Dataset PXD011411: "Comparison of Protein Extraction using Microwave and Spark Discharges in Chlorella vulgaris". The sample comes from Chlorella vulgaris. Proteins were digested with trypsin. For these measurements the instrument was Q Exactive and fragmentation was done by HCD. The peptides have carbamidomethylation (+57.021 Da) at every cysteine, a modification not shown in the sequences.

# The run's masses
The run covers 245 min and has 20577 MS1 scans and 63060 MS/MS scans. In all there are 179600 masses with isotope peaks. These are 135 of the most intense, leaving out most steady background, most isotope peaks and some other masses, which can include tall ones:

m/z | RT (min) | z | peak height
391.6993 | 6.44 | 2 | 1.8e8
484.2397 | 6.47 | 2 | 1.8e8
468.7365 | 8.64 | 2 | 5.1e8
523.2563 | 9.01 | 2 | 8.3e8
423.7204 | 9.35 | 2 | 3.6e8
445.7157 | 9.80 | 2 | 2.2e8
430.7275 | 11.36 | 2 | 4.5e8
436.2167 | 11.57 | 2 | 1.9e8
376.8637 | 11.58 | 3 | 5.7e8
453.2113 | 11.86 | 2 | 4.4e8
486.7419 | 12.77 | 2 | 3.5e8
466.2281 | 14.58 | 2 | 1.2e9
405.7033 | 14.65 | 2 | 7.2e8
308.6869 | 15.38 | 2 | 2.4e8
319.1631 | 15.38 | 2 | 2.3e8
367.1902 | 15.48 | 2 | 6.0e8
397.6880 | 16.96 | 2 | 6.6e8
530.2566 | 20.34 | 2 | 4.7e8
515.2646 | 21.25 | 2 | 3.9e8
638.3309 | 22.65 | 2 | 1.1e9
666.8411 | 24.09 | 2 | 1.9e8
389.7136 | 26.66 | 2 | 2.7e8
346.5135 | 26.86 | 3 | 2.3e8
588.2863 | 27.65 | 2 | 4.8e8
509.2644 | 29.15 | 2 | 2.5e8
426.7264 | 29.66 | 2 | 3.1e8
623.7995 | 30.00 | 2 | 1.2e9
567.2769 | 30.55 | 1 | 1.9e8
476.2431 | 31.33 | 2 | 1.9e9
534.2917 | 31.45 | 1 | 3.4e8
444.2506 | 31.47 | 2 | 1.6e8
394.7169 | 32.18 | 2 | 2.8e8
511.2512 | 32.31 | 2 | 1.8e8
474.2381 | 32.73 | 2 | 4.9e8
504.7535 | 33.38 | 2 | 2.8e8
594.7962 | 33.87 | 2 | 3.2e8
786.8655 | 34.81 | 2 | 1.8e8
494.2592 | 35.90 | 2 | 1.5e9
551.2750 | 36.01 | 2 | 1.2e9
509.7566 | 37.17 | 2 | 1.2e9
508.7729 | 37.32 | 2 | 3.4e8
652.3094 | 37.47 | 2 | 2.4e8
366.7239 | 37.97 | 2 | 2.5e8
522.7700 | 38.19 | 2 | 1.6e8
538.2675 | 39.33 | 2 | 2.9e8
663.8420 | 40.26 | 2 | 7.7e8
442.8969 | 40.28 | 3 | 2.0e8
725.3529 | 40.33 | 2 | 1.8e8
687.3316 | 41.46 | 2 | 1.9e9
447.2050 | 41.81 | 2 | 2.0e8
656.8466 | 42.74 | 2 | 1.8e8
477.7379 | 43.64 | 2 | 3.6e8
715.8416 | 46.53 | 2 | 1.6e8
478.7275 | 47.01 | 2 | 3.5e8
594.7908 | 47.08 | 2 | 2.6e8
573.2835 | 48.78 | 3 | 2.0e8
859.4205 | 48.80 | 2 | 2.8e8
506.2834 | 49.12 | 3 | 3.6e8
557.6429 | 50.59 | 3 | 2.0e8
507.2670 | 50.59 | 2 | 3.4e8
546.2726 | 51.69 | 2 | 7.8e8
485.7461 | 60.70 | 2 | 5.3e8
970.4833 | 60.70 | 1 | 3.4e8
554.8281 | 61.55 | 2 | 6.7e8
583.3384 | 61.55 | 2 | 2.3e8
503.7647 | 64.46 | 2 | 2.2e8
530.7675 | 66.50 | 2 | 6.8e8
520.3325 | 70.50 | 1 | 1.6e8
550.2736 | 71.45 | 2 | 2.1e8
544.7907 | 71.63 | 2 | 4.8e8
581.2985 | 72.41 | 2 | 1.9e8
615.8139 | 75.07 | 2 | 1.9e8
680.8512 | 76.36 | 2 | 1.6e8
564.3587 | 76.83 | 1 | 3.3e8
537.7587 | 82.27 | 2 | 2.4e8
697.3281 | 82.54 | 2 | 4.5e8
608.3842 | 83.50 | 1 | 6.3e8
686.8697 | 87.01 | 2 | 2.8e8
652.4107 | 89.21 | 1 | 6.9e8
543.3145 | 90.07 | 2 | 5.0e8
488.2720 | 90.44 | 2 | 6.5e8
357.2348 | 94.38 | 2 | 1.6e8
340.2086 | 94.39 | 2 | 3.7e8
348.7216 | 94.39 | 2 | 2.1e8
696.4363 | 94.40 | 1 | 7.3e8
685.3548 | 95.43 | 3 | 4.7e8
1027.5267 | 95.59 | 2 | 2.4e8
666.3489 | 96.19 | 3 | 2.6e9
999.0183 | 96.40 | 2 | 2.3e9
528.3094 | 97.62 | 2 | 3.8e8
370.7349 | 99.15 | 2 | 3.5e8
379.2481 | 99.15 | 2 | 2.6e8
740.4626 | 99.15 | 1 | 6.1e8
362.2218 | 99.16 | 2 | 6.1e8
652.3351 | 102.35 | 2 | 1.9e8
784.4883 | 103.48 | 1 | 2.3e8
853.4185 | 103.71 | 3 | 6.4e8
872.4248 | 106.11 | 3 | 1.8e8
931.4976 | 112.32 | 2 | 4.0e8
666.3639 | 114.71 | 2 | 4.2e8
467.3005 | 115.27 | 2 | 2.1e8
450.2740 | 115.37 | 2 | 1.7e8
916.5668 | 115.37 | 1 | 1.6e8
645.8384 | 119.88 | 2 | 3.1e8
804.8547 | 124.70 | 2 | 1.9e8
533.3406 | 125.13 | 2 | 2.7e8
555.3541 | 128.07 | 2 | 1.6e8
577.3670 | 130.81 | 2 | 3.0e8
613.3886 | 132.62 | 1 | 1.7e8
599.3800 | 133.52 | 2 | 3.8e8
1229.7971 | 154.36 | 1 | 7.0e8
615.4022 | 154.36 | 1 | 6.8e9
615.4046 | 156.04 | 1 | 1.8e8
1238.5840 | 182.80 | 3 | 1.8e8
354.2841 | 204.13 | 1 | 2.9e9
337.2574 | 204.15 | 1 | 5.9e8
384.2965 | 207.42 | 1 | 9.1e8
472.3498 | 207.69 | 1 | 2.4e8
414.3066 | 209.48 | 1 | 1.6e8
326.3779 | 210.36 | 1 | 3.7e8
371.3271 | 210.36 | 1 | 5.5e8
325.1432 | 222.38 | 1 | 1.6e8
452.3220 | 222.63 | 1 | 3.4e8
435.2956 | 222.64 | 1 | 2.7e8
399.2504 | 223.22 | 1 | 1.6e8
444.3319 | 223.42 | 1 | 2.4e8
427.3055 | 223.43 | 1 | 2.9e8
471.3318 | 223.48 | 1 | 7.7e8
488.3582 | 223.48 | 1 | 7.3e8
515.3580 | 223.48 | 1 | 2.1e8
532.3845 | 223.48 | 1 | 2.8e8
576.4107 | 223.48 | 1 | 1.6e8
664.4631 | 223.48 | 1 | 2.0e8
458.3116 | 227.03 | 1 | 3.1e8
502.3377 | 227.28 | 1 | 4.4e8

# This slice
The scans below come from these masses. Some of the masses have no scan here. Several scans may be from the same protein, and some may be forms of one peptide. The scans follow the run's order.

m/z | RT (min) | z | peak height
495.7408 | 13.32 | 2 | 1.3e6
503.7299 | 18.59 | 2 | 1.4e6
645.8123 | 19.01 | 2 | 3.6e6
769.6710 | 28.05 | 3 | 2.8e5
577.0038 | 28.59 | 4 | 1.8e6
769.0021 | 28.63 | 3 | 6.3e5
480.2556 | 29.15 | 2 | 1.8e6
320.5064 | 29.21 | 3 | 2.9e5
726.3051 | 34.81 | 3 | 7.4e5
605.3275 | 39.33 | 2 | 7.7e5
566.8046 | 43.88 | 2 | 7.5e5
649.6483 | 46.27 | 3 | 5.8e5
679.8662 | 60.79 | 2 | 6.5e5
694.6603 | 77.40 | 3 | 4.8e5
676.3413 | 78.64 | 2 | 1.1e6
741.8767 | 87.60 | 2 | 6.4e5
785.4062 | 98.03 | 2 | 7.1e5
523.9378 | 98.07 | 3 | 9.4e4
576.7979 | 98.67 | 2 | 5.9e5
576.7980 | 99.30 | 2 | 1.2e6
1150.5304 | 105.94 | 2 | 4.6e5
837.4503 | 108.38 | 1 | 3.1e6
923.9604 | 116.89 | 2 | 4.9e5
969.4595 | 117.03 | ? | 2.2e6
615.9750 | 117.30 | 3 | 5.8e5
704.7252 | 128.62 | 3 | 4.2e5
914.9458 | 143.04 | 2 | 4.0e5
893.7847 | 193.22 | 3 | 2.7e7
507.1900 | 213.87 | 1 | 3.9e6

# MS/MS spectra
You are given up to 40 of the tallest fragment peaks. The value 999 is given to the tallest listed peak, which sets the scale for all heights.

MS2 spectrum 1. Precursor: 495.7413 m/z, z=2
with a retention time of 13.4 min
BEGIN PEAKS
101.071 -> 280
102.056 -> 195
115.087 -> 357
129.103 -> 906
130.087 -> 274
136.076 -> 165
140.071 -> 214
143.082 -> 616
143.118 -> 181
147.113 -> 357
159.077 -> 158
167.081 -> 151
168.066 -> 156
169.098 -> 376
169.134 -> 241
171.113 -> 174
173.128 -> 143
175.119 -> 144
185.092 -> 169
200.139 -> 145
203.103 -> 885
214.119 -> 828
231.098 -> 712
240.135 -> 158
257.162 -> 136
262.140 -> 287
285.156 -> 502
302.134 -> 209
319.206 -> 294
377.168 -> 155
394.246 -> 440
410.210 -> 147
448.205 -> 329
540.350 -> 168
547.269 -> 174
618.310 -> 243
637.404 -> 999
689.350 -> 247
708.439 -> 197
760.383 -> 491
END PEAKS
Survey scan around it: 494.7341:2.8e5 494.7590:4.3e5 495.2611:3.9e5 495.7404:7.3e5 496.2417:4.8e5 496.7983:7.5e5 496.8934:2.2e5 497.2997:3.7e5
Identified fragments: [(102.056, "imm. E"), (129.103, "y1-H2O"), (130.087, "y1-NH3"), (147.113, "y1"), (203.103, "a2"), (214.119, "int(AAA)"), (231.098, "b2"), (262.140, "y2"), (302.134, "b3"), (377.168, "y3"), (448.205, "y4"), (547.269, "y5"), (618.310, "y6"), (689.350, "y7"), (760.383, "y8")]
Proposed peptides: {"TEAAAVADDK": 0.99}
Protein: Calnexin (D9Q98_002350, A0A9D4TXE9)

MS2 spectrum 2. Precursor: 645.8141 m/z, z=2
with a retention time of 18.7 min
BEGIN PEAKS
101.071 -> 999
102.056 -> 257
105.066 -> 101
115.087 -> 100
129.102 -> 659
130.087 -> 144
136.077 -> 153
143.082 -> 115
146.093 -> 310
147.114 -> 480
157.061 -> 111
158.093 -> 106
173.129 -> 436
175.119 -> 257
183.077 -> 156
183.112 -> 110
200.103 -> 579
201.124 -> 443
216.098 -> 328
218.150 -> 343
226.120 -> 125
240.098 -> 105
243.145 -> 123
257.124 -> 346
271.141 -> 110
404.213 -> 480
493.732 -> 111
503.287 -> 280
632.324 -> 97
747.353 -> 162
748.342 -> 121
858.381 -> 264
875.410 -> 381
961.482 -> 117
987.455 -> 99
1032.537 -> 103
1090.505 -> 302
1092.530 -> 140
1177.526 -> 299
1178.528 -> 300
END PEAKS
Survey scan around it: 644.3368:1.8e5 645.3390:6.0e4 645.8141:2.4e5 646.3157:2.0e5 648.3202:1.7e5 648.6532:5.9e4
Identified fragments: [(101.071, "imm. Q"), (102.056, "imm. E"), (129.102, "y1-H2O"), (130.087, "y1-NH3"), (147.114, "y1"), (173.129, "a2"), (183.112, "b2-H2O"), (201.124, "b2"), (216.098, "int(SQ)"), (218.150, "y2"), (257.124, "int(QQ)"), (404.213, "y4"), (493.732, "y9-NH3 2+"), (503.287, "y5"), (632.324, "y6"), (747.353, "y7"), (858.381, "y8-NH3"), (875.410, "y8"), (1090.505, "y10"), (1177.526, "y11"), (1178.528, "y11 isotope")]
Proposed peptides: {"ISSQQDEVGEAK": 0.99}
Protein: Calnexin (D9Q98_002350, A0A9D4TXE9)

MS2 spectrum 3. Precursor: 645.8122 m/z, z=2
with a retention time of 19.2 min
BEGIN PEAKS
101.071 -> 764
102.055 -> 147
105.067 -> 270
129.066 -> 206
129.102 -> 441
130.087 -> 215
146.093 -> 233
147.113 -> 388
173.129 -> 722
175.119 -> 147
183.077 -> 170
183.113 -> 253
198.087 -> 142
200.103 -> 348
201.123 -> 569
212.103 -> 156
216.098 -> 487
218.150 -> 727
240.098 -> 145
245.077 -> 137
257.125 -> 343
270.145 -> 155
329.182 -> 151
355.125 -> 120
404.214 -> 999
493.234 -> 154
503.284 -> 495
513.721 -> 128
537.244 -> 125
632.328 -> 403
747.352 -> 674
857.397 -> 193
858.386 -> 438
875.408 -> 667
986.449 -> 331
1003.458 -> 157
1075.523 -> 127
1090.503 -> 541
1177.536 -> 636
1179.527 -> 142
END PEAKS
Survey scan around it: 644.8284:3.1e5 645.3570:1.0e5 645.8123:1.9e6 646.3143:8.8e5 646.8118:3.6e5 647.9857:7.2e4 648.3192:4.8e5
Same precursor as scan 2. Recurring here: that scan's y2, y4, y5, y6, y7, y8, y10 and y11.
Identified fragments: [(101.071, "imm. Q"), (102.055, "imm. E"), (129.102, "y1-H2O"), (130.087, "y1-NH3"), (147.113, "y1"), (173.129, "a2"), (183.113, "b2-H2O"), (198.087, "int(SQ-H2O)"), (201.123, "b2"), (216.098, "int(SQ)"), (218.150, "y2"), (245.077, "int(DE)"), (257.125, "int(QQ)"), (270.145, "b3-H2O"), (329.182, "y3-H2O"), (404.214, "y4"), (493.234, "y9-H2O 2+"), (503.284, "y5"), (537.244, "y10-NH3 2+"), (632.328, "y6"), (747.352, "y7"), (857.397, "y8-H2O"), (858.386, "y8-NH3"), (875.408, "y8"), (986.449, "y9-NH3"), (1090.503, "y10"), (1177.536, "y11")]
Proposed peptides: {"ISSQQDEVGEAK": 0.99}
Protein: Calnexin (D9Q98_002350, A0A9D4TXE9)

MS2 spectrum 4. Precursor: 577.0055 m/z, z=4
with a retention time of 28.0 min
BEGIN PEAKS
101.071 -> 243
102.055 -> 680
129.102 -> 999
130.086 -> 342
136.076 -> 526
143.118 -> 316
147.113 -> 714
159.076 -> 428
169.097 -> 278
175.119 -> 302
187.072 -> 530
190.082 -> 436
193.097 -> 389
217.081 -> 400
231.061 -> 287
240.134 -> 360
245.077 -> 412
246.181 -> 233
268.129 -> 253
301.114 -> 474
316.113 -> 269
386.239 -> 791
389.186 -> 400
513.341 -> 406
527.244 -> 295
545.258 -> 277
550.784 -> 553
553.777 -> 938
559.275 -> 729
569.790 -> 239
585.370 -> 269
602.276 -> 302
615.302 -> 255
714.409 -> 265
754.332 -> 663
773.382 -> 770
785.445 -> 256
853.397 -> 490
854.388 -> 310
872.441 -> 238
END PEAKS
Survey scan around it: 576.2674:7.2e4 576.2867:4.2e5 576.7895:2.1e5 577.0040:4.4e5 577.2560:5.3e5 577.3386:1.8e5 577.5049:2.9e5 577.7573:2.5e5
Identified fragments: [(102.055, "imm. E"), (129.102, "y1-H2O"), (130.086, "y1-NH3"), (147.113, "y1"), (240.134, "b2-H2O"), (316.113, "int(EDA)"), (386.239, "y4"), (527.244, "b5-H2O"), (545.258, "b5"), (550.784, "y11 2+"), (585.370, "y6"), (602.276, "b6"), (615.302, "y12 2+"), (714.409, "y7"), (785.445, "y8")]
Proposed peptides: {"KEDATGEDDDEADEAEAKPAAK": 0.90}
Protein: Calnexin (D9Q98_002350, A0A9D4TXE9)

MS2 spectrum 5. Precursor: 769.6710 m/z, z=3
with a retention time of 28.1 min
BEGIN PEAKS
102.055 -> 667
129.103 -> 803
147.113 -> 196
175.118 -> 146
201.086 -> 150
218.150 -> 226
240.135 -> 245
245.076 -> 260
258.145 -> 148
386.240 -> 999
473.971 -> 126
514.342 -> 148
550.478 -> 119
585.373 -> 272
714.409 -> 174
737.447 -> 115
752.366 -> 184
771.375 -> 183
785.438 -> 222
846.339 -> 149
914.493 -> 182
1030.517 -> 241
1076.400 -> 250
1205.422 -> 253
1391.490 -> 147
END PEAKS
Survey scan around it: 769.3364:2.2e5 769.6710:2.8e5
Identified fragments: [(102.055, "imm. E"), (129.103, "y1-H2O"), (147.113, "y1"), (201.086, "int(EA)"), (218.150, "y2"), (240.135, "b2-H2O"), (245.076, "int(ED)"), (258.145, "b2"), (386.240, "y4"), (514.342, "y5"), (585.373, "y6"), (714.409, "y7"), (785.438, "y8"), (846.339, "b8"), (914.493, "y9"), (1076.400, "b10"), (1205.422, "b11"), (1391.490, "b13")]
Proposed peptides: {"KEDATGEDDDEADEAEAKPAAK at M+2": 0.99}
Protein: Calnexin (D9Q98_002350, A0A9D4TXE9)

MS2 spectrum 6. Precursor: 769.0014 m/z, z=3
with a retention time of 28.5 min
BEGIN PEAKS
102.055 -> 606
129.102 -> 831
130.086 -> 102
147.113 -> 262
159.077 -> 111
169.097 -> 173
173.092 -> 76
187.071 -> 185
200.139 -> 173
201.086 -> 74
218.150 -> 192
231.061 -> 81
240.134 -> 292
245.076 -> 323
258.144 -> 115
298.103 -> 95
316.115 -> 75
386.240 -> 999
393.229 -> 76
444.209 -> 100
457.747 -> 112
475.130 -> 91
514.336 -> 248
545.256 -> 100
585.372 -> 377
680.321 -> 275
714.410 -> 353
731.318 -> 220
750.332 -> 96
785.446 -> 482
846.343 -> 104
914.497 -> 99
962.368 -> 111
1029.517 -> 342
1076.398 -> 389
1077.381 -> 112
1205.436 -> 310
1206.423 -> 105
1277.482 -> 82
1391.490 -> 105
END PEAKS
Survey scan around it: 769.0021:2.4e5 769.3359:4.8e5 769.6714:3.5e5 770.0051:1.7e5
Same neutral mass as scan 4, in a different charge state and at about the same time. Shared peaks include scan 4's b5, y1, y4, y6, y7 and y8.
Identified fragments: [(102.055, "imm. E"), (129.102, "y1-H2O"), (130.086, "y1-NH3"), (147.113, "y1"), (159.077, "int(TG)"), (169.097, "int(PA)"), (173.092, "int(AT)"), (187.071, "int(DA)"), (200.139, "y2-H2O"), (201.086, "int(EA)"), (218.150, "y2"), (231.061, "int(DD)"), (240.134, "b2-H2O"), (245.076, "int(ED)"), (258.144, "b2"), (298.103, "int(EDA-H2O)"), (316.115, "int(EDA)"), (386.240, "y4"), (393.229, "y8 2+"), (444.209, "b4"), (457.747, "y9 2+"), (475.130, "int(EDDD)"), (514.336, "y5"), (545.256, "b5"), (585.372, "y6"), (714.410, "y7"), (731.318, "b7"), (785.446, "y8"), (846.343, "b8"), (914.497, "y9"), (1029.517, "y10"), (1076.398, "b10"), (1205.436, "b11"), (1391.490, "b13")]
Proposed peptides: {"KEDATGEDDDEADEAEAKPAAK": 0.99}
Protein: Calnexin (D9Q98_002350, A0A9D4TXE9)

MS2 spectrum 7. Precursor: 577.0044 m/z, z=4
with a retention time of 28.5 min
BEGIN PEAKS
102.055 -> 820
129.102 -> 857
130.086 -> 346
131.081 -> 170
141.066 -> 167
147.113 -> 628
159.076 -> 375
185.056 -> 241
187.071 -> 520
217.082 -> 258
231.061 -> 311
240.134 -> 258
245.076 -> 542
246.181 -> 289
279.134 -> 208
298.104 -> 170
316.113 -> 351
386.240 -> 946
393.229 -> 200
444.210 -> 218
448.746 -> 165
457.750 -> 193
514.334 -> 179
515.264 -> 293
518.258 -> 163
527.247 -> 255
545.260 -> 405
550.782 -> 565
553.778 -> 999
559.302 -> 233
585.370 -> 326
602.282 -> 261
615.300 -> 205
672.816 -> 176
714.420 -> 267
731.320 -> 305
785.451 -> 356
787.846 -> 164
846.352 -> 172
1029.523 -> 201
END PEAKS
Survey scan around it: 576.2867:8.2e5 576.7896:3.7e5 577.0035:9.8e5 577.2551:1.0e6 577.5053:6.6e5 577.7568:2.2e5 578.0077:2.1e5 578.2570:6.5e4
Same precursor as scan 4. Shared peaks include that scan's b6, y1, y4, y6, y7, y8, y11 2+ and y12 2+.
Identified fragments: [(102.055, "imm. E"), (129.102, "y1-H2O"), (130.086, "y1-NH3"), (131.081, "int(TG-CO)"), (141.066, "int(TG-H2O)"), (147.113, "y1"), (159.076, "int(TG)"), (187.071, "int(DA)"), (217.082, "int(ED-CO)"), (231.061, "int(DD)"), (240.134, "b2-H2O"), (245.076, "int(ED)"), (298.104, "int(EDA-H2O)"), (316.113, "int(EDA)"), (386.240, "y4"), (393.229, "y8 2+"), (444.210, "b4"), (448.746, "y9-H2O 2+"), (457.750, "y9 2+"), (514.334, "y5"), (515.264, "y10 2+"), (527.247, "b5-H2O"), (545.260, "b5"), (550.782, "y11 2+"), (585.370, "y6"), (602.282, "b6"), (615.300, "y12 2+"), (672.816, "y13 2+"), (714.420, "y7"), (731.320, "b7"), (785.451, "y8"), (787.846, "y15 2+"), (846.352, "b8"), (1029.523, "y10")]
Proposed peptides: {"KEDATGEDDDEADEAEAKPAAK": 0.99}
Protein: Calnexin (D9Q98_002350, A0A9D4TXE9)

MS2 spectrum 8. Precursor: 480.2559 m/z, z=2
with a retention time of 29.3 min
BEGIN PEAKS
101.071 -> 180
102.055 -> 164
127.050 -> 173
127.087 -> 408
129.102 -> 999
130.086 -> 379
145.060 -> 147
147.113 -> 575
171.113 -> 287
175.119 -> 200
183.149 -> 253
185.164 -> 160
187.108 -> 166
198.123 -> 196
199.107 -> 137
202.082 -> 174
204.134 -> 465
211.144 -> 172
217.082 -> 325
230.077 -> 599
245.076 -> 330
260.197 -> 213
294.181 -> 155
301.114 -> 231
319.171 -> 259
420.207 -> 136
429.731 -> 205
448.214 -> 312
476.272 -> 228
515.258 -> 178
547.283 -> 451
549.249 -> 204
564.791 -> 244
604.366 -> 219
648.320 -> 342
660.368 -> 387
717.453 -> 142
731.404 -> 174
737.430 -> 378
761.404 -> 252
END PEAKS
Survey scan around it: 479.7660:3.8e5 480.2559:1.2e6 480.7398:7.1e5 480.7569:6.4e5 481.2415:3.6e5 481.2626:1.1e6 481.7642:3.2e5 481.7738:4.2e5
Identified fragments: [(102.055, "imm. E"), (129.102, "y1-H2O"), (130.086, "y1-NH3"), (147.113, "y1"), (171.113, "a2"), (187.108, "y2-NH3"), (199.107, "b2"), (204.134, "y2"), (294.181, "b3-H2O"), (420.207, "y4"), (429.731, "y8 2+"), (549.249, "y5"), (648.320, "y6"), (761.404, "y7")]
Proposed peptides: {"TPLVETDGK": 0.99}
Protein: Calnexin (D9Q98_002350, A0A9D4TXE9)

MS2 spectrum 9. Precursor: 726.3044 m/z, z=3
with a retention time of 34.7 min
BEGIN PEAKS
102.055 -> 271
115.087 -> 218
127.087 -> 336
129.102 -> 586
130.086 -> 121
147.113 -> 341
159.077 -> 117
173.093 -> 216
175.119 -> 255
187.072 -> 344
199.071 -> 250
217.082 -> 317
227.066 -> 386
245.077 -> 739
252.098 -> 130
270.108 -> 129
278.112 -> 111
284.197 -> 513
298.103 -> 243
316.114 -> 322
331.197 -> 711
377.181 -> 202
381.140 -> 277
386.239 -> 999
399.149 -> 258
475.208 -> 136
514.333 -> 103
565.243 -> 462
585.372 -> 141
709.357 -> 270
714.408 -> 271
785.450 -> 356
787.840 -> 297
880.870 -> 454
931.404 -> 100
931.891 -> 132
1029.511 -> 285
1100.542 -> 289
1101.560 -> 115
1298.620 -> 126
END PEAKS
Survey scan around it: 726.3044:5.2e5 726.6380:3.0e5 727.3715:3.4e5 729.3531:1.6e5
Against scan 6, this peptide measures about 128.09 Da lighter. Shared peaks include scan 6's y1, y4, y5, y6, y7, y8 and y10. Moved by the same mass: that scan's b4 to 316.114 (b3 here).
Identified fragments: [(102.055, "a1"), (129.102, "y1-H2O"), (130.086, "y1-NH3"), (147.113, "y1"), (159.077, "int(TG)"), (173.093, "int(AT)"), (187.072, "int(DA)"), (217.082, "a2"), (227.066, "b2-H2O"), (245.077, "b2"), (298.103, "b3-H2O"), (316.114, "b3"), (386.239, "y4"), (399.149, "b4-H2O"), (514.333, "y5"), (585.372, "y6"), (714.408, "y7"), (785.450, "y8"), (787.840, "y15 2+"), (880.870, "y17 2+"), (931.404, "y18 2+"), (1029.511, "y10"), (1100.542, "y11")]
Proposed peptides: {"EDATGEDDDEADEAEAKPAAK": 0.99}
Protein: Calnexin (D9Q98_002350, A0A9D4TXE9)

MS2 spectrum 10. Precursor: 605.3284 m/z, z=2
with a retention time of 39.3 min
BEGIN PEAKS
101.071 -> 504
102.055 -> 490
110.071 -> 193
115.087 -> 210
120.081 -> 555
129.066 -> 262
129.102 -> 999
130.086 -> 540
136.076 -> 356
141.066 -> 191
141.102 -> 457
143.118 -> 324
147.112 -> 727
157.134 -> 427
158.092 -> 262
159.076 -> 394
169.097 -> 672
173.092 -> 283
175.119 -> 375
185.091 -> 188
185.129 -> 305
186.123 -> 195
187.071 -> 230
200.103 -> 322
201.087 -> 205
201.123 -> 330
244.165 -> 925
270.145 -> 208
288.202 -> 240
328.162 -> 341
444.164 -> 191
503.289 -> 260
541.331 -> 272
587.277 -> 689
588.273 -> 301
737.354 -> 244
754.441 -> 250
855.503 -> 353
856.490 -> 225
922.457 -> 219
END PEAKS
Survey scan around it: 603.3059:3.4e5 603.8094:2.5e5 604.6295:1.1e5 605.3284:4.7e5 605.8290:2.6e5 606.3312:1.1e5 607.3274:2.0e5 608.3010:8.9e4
Identified fragments: [(102.055, "imm. E"), (129.102, "y1-H2O"), (130.086, "y1-NH3"), (147.112, "y1"), (159.076, "a2"), (187.071, "b2"), (244.165, "y2"), (270.145, "int(PAT)"), (503.289, "y11-H2O 2+"), (541.331, "y5"), (754.441, "y8"), (855.503, "y9")]
Proposed peptides: {"GEPATAAAPLSPK": 0.99}
Protein: Band 7 domain-containing protein (D9Q98_003945, A0A9D4TR16)

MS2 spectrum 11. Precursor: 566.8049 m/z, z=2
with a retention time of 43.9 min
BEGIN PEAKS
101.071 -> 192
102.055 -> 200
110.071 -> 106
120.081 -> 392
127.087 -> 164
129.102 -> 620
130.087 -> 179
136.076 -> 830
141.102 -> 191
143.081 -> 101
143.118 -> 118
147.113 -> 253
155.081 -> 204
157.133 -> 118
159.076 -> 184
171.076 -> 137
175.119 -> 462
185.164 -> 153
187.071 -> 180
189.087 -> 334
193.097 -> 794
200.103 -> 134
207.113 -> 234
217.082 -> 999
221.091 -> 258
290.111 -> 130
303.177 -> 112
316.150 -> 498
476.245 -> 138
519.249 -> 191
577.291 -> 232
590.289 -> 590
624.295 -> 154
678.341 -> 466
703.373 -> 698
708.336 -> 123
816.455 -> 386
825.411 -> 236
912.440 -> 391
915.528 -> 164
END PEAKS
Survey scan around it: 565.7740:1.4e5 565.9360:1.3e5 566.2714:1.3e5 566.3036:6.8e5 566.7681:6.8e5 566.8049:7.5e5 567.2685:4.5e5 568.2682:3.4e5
Identified fragments: [(102.055, "imm. E"), (175.119, "y1"), (189.087, "a2"), (217.082, "b2"), (303.177, "y3"), (316.150, "b3"), (519.249, "y5"), (590.289, "y6"), (703.373, "y7"), (816.455, "y8"), (915.528, "y9")]
Proposed peptides: {"SEVILASEGAR at M+1": 0.99}
Protein: Band 7 domain-containing protein (D9Q98_003945, A0A9D4TR16)

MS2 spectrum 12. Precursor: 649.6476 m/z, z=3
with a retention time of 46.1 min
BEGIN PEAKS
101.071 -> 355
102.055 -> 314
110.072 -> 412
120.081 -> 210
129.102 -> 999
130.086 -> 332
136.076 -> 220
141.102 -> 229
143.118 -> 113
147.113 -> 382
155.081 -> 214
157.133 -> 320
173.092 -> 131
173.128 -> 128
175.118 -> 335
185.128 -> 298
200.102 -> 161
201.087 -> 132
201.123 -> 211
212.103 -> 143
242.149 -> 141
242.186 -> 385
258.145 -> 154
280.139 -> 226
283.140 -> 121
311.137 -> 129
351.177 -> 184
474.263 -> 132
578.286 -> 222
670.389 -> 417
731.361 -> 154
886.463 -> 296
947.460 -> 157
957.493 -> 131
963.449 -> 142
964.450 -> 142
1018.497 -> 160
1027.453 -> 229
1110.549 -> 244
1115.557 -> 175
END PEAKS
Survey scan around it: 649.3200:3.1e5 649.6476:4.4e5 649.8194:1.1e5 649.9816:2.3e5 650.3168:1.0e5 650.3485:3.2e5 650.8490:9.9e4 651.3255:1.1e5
Identified fragments: [(101.071, "imm. Q"), (102.055, "imm. E"), (129.102, "y1-H2O"), (130.086, "y1-NH3"), (147.113, "y1"), (258.145, "y2-NH3"), (474.263, "y4"), (731.361, "y6")]
Proposed peptides: {"ILQNM[Oxidation]AEAEAQEQAQQK at M+1": 0.60}
Protein: Uncharacterized protein (D9Q98_006021, A0A9D4Z0H3), if the peptide is right

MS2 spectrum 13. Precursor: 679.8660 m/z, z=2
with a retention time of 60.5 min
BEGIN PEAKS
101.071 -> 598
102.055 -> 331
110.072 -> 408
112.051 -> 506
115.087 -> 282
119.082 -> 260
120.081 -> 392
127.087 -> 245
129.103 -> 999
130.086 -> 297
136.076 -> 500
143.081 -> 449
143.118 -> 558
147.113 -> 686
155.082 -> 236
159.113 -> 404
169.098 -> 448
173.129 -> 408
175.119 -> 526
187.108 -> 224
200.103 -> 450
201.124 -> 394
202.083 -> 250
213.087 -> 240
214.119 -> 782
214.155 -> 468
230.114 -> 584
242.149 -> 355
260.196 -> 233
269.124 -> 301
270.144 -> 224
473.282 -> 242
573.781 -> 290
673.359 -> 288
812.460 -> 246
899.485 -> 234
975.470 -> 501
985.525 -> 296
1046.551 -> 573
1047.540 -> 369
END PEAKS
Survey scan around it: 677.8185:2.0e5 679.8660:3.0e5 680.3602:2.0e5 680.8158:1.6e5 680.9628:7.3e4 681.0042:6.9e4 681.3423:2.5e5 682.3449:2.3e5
Identified fragments: [(102.055, "imm. E"), (115.087, "a2"), (129.103, "y1-H2O"), (130.086, "y1-NH3"), (143.081, "b2"), (147.113, "y1"), (214.119, "b3"), (1046.551, "y12")]
Proposed peptides: {"AAAVSGLEAAAAAGTK": 0.90}
Protein: Uncharacterized protein (D9Q98_006021, A0A9D4Z0H3)

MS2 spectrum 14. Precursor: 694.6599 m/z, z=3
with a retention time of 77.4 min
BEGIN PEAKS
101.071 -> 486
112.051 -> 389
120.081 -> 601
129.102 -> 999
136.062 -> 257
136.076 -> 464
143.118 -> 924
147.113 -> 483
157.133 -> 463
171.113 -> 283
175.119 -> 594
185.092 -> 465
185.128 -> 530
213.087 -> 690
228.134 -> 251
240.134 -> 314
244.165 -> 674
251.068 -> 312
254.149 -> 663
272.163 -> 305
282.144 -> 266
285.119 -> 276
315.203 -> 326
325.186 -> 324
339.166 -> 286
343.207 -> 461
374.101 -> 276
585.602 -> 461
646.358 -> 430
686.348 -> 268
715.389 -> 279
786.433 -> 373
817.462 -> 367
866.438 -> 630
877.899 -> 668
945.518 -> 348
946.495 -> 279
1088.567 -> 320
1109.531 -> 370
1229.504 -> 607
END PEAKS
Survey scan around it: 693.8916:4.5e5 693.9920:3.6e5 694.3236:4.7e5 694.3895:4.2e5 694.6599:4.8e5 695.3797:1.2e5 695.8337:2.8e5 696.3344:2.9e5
Identified fragments: [(101.071, "imm. Q"), (175.119, "y1"), (343.207, "y3"), (585.602, "y15 3+"), (877.899, "y15 2+"), (1229.504, "y10")]
Proposed peptides: {"IPDPTAQKPEDWDEDAPR at M+2": 0.55}
Protein: Calnexin (D9Q98_002350, A0A9D4TXE9), if the peptide is right

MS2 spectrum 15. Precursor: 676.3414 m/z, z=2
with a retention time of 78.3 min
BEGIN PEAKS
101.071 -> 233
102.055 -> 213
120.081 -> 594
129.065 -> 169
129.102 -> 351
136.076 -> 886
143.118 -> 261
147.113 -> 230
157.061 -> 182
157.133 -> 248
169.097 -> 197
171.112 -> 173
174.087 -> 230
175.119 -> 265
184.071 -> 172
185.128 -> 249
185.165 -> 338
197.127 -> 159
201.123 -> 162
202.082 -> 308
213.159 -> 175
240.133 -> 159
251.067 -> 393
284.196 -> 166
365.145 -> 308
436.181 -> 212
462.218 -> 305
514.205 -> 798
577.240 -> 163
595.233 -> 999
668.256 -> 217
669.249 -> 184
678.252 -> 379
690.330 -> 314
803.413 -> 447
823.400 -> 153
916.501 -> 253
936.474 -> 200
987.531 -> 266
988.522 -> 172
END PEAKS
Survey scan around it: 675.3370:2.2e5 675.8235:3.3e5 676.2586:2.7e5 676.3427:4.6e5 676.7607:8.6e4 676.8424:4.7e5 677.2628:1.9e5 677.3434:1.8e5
Identified fragments: [(102.055, "imm. E"), (129.102, "y1-H2O"), (136.076, "imm. Y"), (147.113, "y1"), (174.087, "a2"), (184.071, "b2-H2O"), (202.082, "b2"), (365.145, "b3"), (436.181, "b4"), (462.218, "y4"), (577.240, "y5"), (690.330, "y6"), (803.413, "y7"), (916.501, "y8"), (987.531, "y9")]
Proposed peptides: {"NSYAILIDGEEK": 0.99}
Protein: Calnexin (D9Q98_002350, A0A9D4TXE9)

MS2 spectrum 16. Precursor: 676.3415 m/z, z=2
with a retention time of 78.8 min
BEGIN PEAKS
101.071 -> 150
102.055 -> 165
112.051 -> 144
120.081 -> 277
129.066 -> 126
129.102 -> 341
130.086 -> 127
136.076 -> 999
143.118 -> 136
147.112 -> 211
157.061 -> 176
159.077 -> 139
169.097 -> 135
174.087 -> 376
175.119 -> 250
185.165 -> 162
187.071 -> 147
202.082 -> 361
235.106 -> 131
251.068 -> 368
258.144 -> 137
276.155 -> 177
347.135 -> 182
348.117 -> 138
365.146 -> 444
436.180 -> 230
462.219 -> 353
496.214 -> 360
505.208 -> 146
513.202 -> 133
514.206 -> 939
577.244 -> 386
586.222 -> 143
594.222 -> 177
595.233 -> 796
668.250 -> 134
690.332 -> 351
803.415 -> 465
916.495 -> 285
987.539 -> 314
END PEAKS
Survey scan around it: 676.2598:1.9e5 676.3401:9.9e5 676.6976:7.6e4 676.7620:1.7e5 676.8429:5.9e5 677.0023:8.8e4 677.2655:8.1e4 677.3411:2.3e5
The same precursor as scan 15. The peaks in common include scan 15's b4, y1, y4, y5, y6, y7, y8 and y9.
Identified fragments: [(102.055, "imm. E"), (129.102, "y1-H2O"), (130.086, "y1-NH3"), (136.076, "imm. Y"), (147.112, "y1"), (159.077, "int(GE-CO)"), (174.087, "a2"), (187.071, "int(GE)"), (202.082, "b2"), (235.106, "int(YA)"), (258.144, "y2-H2O"), (276.155, "y2"), (347.135, "b3-H2O"), (348.117, "b3-NH3"), (365.146, "b3"), (436.180, "b4"), (462.219, "y4"), (577.244, "y5"), (690.332, "y6"), (803.415, "y7"), (916.495, "y8"), (987.539, "y9")]
Proposed peptides: {"NSYAILIDGEEK": 0.99}
Protein: Calnexin (D9Q98_002350, A0A9D4TXE9)

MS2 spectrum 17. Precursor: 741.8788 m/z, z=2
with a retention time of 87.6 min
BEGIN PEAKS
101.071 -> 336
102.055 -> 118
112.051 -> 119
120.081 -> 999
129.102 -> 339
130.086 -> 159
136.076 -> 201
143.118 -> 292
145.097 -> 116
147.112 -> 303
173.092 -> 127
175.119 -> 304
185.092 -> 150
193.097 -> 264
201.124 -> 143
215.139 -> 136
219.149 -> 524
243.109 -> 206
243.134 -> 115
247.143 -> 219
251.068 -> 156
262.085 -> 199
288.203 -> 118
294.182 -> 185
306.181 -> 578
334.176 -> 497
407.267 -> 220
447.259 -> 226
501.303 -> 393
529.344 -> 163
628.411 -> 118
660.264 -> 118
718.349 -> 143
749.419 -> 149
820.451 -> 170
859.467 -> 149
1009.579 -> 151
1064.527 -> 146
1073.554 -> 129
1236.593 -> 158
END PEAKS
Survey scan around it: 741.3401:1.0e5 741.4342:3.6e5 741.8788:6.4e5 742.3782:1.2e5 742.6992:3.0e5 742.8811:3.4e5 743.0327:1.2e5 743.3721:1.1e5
Identified fragments: [(120.081, "imm. F"), (129.102, "y1-H2O"), (130.086, "y1-NH3"), (147.112, "y1"), (219.149, "a2"), (247.143, "b2"), (501.303, "y5"), (749.419, "y7"), (820.451, "y8"), (1064.527, "y10"), (1236.593, "y12")]
Proposed peptides: {"FVTADQ[Deamidated]AFTPSGLK": 0.85}
Protein: Calnexin (D9Q98_002350, A0A9D4TXE9)

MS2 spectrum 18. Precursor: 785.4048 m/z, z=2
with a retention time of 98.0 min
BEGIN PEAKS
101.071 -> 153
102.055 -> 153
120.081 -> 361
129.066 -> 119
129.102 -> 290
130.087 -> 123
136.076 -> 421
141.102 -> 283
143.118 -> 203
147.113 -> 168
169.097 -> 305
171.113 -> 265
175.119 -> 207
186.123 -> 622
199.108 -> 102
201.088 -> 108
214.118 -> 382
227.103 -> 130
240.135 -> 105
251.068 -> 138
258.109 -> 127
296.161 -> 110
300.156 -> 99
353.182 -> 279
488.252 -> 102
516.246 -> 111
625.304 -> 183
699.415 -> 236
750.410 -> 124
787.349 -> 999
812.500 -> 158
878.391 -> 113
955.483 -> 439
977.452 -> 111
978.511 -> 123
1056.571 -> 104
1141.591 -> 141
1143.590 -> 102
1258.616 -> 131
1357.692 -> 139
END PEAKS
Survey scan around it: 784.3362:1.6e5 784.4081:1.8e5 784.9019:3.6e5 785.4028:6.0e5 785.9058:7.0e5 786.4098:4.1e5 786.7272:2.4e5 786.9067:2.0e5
Identified fragments: [(101.071, "imm. Q"), (102.055, "imm. E"), (120.081, "imm. F"), (129.102, "y1-H2O"), (130.087, "y1-NH3"), (136.076, "imm. Y"), (143.118, "a2"), (147.113, "y1"), (171.113, "b2"), (300.156, "b3"), (750.410, "y7"), (1141.591, "y10")]
Proposed peptides: {"VAEQYLDSFGQIAK at M+1": 0.90}
Protein: Band 7 domain-containing protein (D9Q98_003945, A0A9D4TR16)

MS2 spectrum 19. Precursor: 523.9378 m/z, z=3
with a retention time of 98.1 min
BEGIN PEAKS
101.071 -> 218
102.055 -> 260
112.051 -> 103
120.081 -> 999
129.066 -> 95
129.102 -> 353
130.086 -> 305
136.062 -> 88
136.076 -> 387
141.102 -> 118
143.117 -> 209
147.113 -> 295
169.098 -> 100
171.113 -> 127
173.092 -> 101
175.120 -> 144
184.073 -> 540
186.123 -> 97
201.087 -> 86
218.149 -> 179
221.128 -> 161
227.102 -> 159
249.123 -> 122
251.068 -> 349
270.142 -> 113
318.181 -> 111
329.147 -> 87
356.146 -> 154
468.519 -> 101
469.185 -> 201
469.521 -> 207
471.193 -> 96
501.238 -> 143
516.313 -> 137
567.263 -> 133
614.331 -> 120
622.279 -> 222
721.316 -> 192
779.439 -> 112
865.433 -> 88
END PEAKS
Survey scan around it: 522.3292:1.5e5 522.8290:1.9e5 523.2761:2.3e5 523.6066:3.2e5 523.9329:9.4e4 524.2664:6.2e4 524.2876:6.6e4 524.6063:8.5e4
Identified fragments: [(101.071, "imm. Q"), (102.055, "imm. E"), (120.081, "imm. F"), (129.102, "y1-H2O"), (130.086, "y1-NH3"), (136.076, "imm. Y"), (143.117, "a2"), (147.113, "y1"), (171.113, "b2"), (218.149, "y2"), (329.147, "int(AEQ)"), (516.313, "y5"), (865.433, "y8")]
Proposed peptides: {"VAEQYLDSFGQIAK at M+1": 0.90}
Protein: Band 7 domain-containing protein (D9Q98_003945, A0A9D4TR16)

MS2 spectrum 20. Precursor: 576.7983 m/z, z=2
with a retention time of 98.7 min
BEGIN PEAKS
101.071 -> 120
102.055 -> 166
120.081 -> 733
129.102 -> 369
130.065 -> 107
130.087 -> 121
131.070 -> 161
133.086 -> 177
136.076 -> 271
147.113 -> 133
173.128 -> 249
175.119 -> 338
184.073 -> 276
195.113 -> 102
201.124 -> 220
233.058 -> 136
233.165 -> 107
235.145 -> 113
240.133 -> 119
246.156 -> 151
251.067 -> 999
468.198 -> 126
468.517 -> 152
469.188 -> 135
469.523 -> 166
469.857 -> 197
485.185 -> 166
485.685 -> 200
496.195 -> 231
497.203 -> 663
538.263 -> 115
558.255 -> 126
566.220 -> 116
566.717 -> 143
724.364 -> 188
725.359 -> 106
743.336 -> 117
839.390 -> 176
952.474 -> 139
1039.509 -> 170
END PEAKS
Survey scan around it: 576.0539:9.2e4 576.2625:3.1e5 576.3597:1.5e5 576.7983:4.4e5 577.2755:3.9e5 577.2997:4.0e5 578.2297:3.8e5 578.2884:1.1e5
Identified fragments: [(102.055, "imm. E"), (120.081, "imm. F"), (173.128, "a2"), (175.119, "y1"), (201.124, "b2"), (538.263, "y4"), (724.364, "y6"), (839.390, "y7"), (952.474, "y8"), (1039.509, "y9")]
Proposed peptides: {"ISLDSVFSER": 0.99}
Protein: Band 7 domain-containing protein (D9Q98_003945, A0A9D4TR16)

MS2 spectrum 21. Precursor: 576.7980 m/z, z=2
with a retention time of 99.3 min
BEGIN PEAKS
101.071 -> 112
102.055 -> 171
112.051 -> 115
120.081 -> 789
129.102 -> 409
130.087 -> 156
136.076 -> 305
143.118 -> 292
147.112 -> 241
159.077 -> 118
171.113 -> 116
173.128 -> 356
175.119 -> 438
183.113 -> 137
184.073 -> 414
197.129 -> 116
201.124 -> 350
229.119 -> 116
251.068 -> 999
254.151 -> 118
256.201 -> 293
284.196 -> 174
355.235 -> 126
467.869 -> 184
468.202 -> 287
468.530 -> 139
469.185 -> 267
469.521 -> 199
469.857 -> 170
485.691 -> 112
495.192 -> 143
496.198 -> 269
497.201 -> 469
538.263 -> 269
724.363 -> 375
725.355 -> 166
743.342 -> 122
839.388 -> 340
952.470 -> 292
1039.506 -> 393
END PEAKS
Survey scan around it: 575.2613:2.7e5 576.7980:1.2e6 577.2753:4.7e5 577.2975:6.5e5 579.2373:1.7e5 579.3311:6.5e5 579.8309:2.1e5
Same precursor as scan 20. Recurring here: that scan's b2, y1, y4, y6, y7, y8 and y9.
Identified fragments: [(102.055, "imm. E"), (120.081, "imm. F"), (173.128, "a2"), (175.119, "y1"), (183.113, "b2-H2O"), (201.124, "b2"), (538.263, "y4"), (724.363, "y6"), (839.388, "y7"), (952.470, "y8"), (1039.506, "y9")]
Proposed peptides: {"ISLDSVFSER": 0.99}
Protein: Band 7 domain-containing protein (D9Q98_003945, A0A9D4TR16)

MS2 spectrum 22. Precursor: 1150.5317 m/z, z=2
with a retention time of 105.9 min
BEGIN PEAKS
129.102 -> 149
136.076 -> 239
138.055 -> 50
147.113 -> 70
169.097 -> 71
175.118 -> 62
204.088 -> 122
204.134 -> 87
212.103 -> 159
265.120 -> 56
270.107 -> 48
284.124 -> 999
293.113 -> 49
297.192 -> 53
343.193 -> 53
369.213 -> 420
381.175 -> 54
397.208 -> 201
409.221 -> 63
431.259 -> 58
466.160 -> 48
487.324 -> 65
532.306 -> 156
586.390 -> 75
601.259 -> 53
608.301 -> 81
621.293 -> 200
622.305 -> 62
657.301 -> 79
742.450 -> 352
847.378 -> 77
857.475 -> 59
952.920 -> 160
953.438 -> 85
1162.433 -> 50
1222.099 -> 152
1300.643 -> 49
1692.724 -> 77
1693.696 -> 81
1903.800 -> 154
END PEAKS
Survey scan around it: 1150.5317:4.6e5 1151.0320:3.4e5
Identified fragments: [(129.102, "y1-H2O"), (136.076, "imm. Y"), (147.113, "y1"), (169.097, "b2"), (204.134, "y2"), (212.103, "int(PN)"), (265.120, "int(YE-CO)"), (284.124, "b3"), (293.113, "int(YE)"), (369.213, "a4"), (397.208, "b4"), (431.259, "y4"), (532.306, "y5"), (608.301, "b6"), (742.450, "y7"), (857.475, "y8")]
Proposed peptides: {"PADIPNPDYEEDSDPLTNIGK": 0.99}
Protein: Calnexin (D9Q98_002350, A0A9D4TXE9)

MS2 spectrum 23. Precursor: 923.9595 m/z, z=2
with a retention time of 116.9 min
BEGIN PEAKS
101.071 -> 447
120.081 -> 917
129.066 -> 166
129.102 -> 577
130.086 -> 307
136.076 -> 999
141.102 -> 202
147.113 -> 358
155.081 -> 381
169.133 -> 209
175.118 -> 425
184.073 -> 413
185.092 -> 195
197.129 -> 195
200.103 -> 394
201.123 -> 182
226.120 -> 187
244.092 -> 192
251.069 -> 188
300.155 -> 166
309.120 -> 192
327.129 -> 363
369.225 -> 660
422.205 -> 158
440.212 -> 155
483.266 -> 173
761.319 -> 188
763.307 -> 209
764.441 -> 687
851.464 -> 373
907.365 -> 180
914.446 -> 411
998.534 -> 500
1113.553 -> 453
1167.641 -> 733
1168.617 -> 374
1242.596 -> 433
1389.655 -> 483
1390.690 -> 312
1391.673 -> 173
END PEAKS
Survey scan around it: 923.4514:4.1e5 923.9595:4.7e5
Identified fragments: [(101.071, "a1"), (120.081, "imm. F"), (129.066, "int(AG)"), (175.118, "y1"), (185.092, "int(SP)"), (200.103, "b2"), (201.123, "int(SL)"), (327.129, "b4-NH3"), (369.225, "y3"), (440.212, "b5-NH3"), (483.266, "y4"), (764.441, "y7"), (851.464, "y8"), (914.446, "parent-H2O 2+"), (998.534, "y9"), (1113.553, "y10"), (1242.596, "y11"), (1389.655, "y12")]
Proposed peptides: {"QAGSLFEDFSPAINPPR at M+1": 0.99}
Protein: Calnexin (D9Q98_002350, A0A9D4TXE9)

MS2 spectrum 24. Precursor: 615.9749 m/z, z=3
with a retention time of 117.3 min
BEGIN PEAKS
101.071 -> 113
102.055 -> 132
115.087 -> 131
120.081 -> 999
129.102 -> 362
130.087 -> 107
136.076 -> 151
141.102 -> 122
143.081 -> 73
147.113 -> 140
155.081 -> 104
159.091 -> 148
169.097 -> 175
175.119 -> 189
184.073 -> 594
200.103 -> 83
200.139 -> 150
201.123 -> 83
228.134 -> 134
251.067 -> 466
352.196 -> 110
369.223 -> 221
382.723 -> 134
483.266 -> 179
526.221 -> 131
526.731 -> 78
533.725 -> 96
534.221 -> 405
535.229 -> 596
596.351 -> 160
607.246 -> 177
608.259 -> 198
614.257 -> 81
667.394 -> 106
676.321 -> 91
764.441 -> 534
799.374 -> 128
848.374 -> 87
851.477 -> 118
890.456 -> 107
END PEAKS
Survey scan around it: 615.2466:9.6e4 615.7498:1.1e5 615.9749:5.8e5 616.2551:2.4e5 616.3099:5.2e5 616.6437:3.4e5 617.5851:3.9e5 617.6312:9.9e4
Identified fragments: [(101.071, "a1"), (102.055, "imm. E"), (120.081, "imm. F"), (175.119, "y1"), (200.103, "b2"), (352.196, "y3-NH3"), (369.223, "y3"), (382.723, "y7 2+"), (483.266, "y4"), (596.351, "y5"), (667.394, "y6"), (764.441, "y7"), (848.374, "b8"), (851.477, "y8")]
Proposed peptides: {"QAGSLFEDFSPAINPPR": 0.99}
Protein: Calnexin (D9Q98_002350, A0A9D4TXE9)

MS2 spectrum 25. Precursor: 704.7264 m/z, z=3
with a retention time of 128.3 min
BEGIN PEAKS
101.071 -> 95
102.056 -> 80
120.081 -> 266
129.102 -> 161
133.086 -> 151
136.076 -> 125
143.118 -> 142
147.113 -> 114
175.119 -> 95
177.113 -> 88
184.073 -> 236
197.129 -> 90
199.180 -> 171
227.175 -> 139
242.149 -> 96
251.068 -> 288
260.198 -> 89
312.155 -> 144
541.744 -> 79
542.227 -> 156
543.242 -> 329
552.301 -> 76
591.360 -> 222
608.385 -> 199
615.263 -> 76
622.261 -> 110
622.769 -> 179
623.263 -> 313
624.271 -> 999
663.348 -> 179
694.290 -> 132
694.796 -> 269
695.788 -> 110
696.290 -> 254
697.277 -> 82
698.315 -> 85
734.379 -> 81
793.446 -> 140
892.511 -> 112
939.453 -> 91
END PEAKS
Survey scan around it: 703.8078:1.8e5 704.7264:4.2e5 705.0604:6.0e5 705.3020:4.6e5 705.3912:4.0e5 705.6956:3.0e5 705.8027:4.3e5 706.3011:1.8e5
Identified fragments: [(101.071, "imm. Q"), (102.056, "imm. E"), (129.102, "y1-H2O"), (136.076, "imm. Y"), (147.113, "y1"), (199.180, "a2"), (227.175, "b2"), (260.198, "y2"), (552.301, "y4"), (793.446, "y6"), (892.511, "y7")]
Proposed peptides: {"LLAEPVDPANSLVLQYELK": 0.90}
Protein: Calnexin (D9Q98_002350, A0A9D4TXE9)

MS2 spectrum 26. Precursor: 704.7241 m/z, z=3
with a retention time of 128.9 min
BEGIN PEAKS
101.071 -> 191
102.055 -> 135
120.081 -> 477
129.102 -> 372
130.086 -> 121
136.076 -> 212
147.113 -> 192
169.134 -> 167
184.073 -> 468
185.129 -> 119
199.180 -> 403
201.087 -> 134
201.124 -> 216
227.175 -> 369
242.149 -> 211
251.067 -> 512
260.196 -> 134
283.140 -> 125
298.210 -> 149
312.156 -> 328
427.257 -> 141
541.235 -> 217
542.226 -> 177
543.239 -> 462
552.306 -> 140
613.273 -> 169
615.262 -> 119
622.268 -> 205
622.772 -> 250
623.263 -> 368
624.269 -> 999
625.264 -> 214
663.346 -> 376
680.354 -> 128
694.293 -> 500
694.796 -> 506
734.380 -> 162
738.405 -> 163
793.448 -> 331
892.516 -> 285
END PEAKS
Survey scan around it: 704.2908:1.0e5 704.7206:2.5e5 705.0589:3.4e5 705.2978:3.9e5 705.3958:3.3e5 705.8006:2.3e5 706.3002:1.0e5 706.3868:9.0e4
Same precursor as scan 25. Recurring here: that scan's b2, y1, y2, y4, y6 and y7.
Identified fragments: [(101.071, "imm. Q"), (102.055, "imm. E"), (129.102, "y1-H2O"), (130.086, "y1-NH3"), (136.076, "imm. Y"), (147.113, "y1"), (199.180, "a2"), (227.175, "b2"), (260.196, "y2"), (283.140, "int(PAN)"), (298.210, "b3"), (312.156, "int(PVD)"), (427.257, "b4"), (552.306, "y4"), (680.354, "y5"), (738.405, "b7"), (793.448, "y6"), (892.516, "y7")]
Proposed peptides: {"LLAEPVDPANSLVLQYELK": 0.99}
Protein: Calnexin (D9Q98_002350, A0A9D4TXE9)

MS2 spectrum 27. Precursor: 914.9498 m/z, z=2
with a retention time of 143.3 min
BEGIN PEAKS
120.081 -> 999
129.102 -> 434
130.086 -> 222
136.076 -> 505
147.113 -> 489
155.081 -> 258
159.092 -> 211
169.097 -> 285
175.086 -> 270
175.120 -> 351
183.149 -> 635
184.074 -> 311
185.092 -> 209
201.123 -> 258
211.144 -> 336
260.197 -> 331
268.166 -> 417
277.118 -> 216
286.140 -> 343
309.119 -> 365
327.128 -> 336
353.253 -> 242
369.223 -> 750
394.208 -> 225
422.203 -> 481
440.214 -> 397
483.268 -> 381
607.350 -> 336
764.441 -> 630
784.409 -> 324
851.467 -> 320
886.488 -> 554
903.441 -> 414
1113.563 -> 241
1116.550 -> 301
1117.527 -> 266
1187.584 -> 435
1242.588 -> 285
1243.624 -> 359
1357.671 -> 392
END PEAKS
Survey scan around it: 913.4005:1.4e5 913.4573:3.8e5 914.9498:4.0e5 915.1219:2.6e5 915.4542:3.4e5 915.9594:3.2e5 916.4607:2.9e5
Compared with scan 24, the neutral mass is about 17.02 Da lighter. Shared peaks include scan 24's y1, y3, y4, y7 and y8.
Identified fragments: [(120.081, "imm. F"), (155.081, "a2"), (175.120, "y1"), (309.119, "b4-H2O"), (327.128, "b4"), (369.223, "y3"), (422.203, "b5-H2O"), (440.214, "b5"), (483.268, "y4"), (764.441, "y7"), (851.467, "y8"), (1113.563, "y10")]
Proposed peptides: {"[Gln->pyro-Glu]-QAGSLFEDFSPAINPPR": 0.99}
Protein: Calnexin (D9Q98_002350, A0A9D4TXE9)

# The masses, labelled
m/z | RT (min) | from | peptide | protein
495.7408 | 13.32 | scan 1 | TEAAAVADDK | Calnexin (A0A9D4TXE9)
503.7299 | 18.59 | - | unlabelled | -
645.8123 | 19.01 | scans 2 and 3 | ISSQQDEVGEAK | Calnexin (A0A9D4TXE9)
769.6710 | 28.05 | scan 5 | KEDATGEDDDEADEAEAKPAAK at M+2 | Calnexin (A0A9D4TXE9)
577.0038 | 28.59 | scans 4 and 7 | KEDATGEDDDEADEAEAKPAAK | Calnexin (A0A9D4TXE9)
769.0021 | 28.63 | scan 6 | KEDATGEDDDEADEAEAKPAAK | Calnexin (A0A9D4TXE9)
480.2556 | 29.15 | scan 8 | TPLVETDGK | Calnexin (A0A9D4TXE9)
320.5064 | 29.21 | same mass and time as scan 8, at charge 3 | TPLVETDGK | Calnexin (A0A9D4TXE9)
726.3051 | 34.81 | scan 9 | EDATGEDDDEADEAEAKPAAK | Calnexin (A0A9D4TXE9)
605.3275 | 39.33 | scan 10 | GEPATAAAPLSPK | Band 7 domain-containing protein (A0A9D4TR16)
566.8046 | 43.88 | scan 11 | SEVILASEGAR at M+1 | Band 7 domain-containing protein (A0A9D4TR16)
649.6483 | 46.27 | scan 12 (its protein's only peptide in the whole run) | ILQNM[Oxidation]AEAEAQEQAQQK at M+1 (uncertain) | Uncharacterized protein (A0A9D4Z0H3), if the peptide is right (rests on one peptide)
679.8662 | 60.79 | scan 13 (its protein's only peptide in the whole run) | AAAVSGLEAAAAAGTK | Uncharacterized protein (A0A9D4Z0H3) (rests on one peptide)
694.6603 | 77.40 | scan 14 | IPDPTAQKPEDWDEDAPR at M+2 (uncertain) | Calnexin (A0A9D4TXE9), if the peptide is right
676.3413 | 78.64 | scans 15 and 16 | NSYAILIDGEEK | Calnexin (A0A9D4TXE9)
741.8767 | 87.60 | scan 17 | FVTADQ[Deamidated]AFTPSGLK | Calnexin (A0A9D4TXE9)
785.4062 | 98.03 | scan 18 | VAEQYLDSFGQIAK at M+1 | Band 7 domain-containing protein (A0A9D4TR16)
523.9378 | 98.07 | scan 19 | VAEQYLDSFGQIAK at M+1 | Band 7 domain-containing protein (A0A9D4TR16)
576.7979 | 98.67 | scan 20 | ISLDSVFSER | Band 7 domain-containing protein (A0A9D4TR16)
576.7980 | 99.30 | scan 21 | ISLDSVFSER | Band 7 domain-containing protein (A0A9D4TR16)
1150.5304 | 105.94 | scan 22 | PADIPNPDYEEDSDPLTNIGK | Calnexin (A0A9D4TXE9)
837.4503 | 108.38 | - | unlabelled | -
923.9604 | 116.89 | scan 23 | QAGSLFEDFSPAINPPR at M+1 | Calnexin (A0A9D4TXE9)
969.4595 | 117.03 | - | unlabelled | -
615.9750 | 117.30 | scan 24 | QAGSLFEDFSPAINPPR | Calnexin (A0A9D4TXE9)
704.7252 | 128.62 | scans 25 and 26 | LLAEPVDPANSLVLQYELK | Calnexin (A0A9D4TXE9)
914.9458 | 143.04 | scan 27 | [Gln->pyro-Glu]-QAGSLFEDFSPAINPPR | Calnexin (A0A9D4TXE9)
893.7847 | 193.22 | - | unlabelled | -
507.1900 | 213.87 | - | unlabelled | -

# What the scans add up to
- Scans 1, 2, 3, 4, 5, 6, 7, 8, 9, 15, 16, 17, 22, 23, 24, 25, 26 and 27: 10 peptides of Calnexin (D9Q98_002350, A0A9D4TXE9). These scans cover residues 71-89, 103-116, 158-166, 179-207, 332-352, 420-429 and 484-517 of its 552 residues. Scan 14 may belong here too.
- Scans 10, 11, 18, 19, 20 and 21: 4 peptides of Band 7 domain-containing protein (D9Q98_003945, A0A9D4TR16). These scans cover residues 180-189, 262-272, 317-330 and 396-408 of its 416 residues.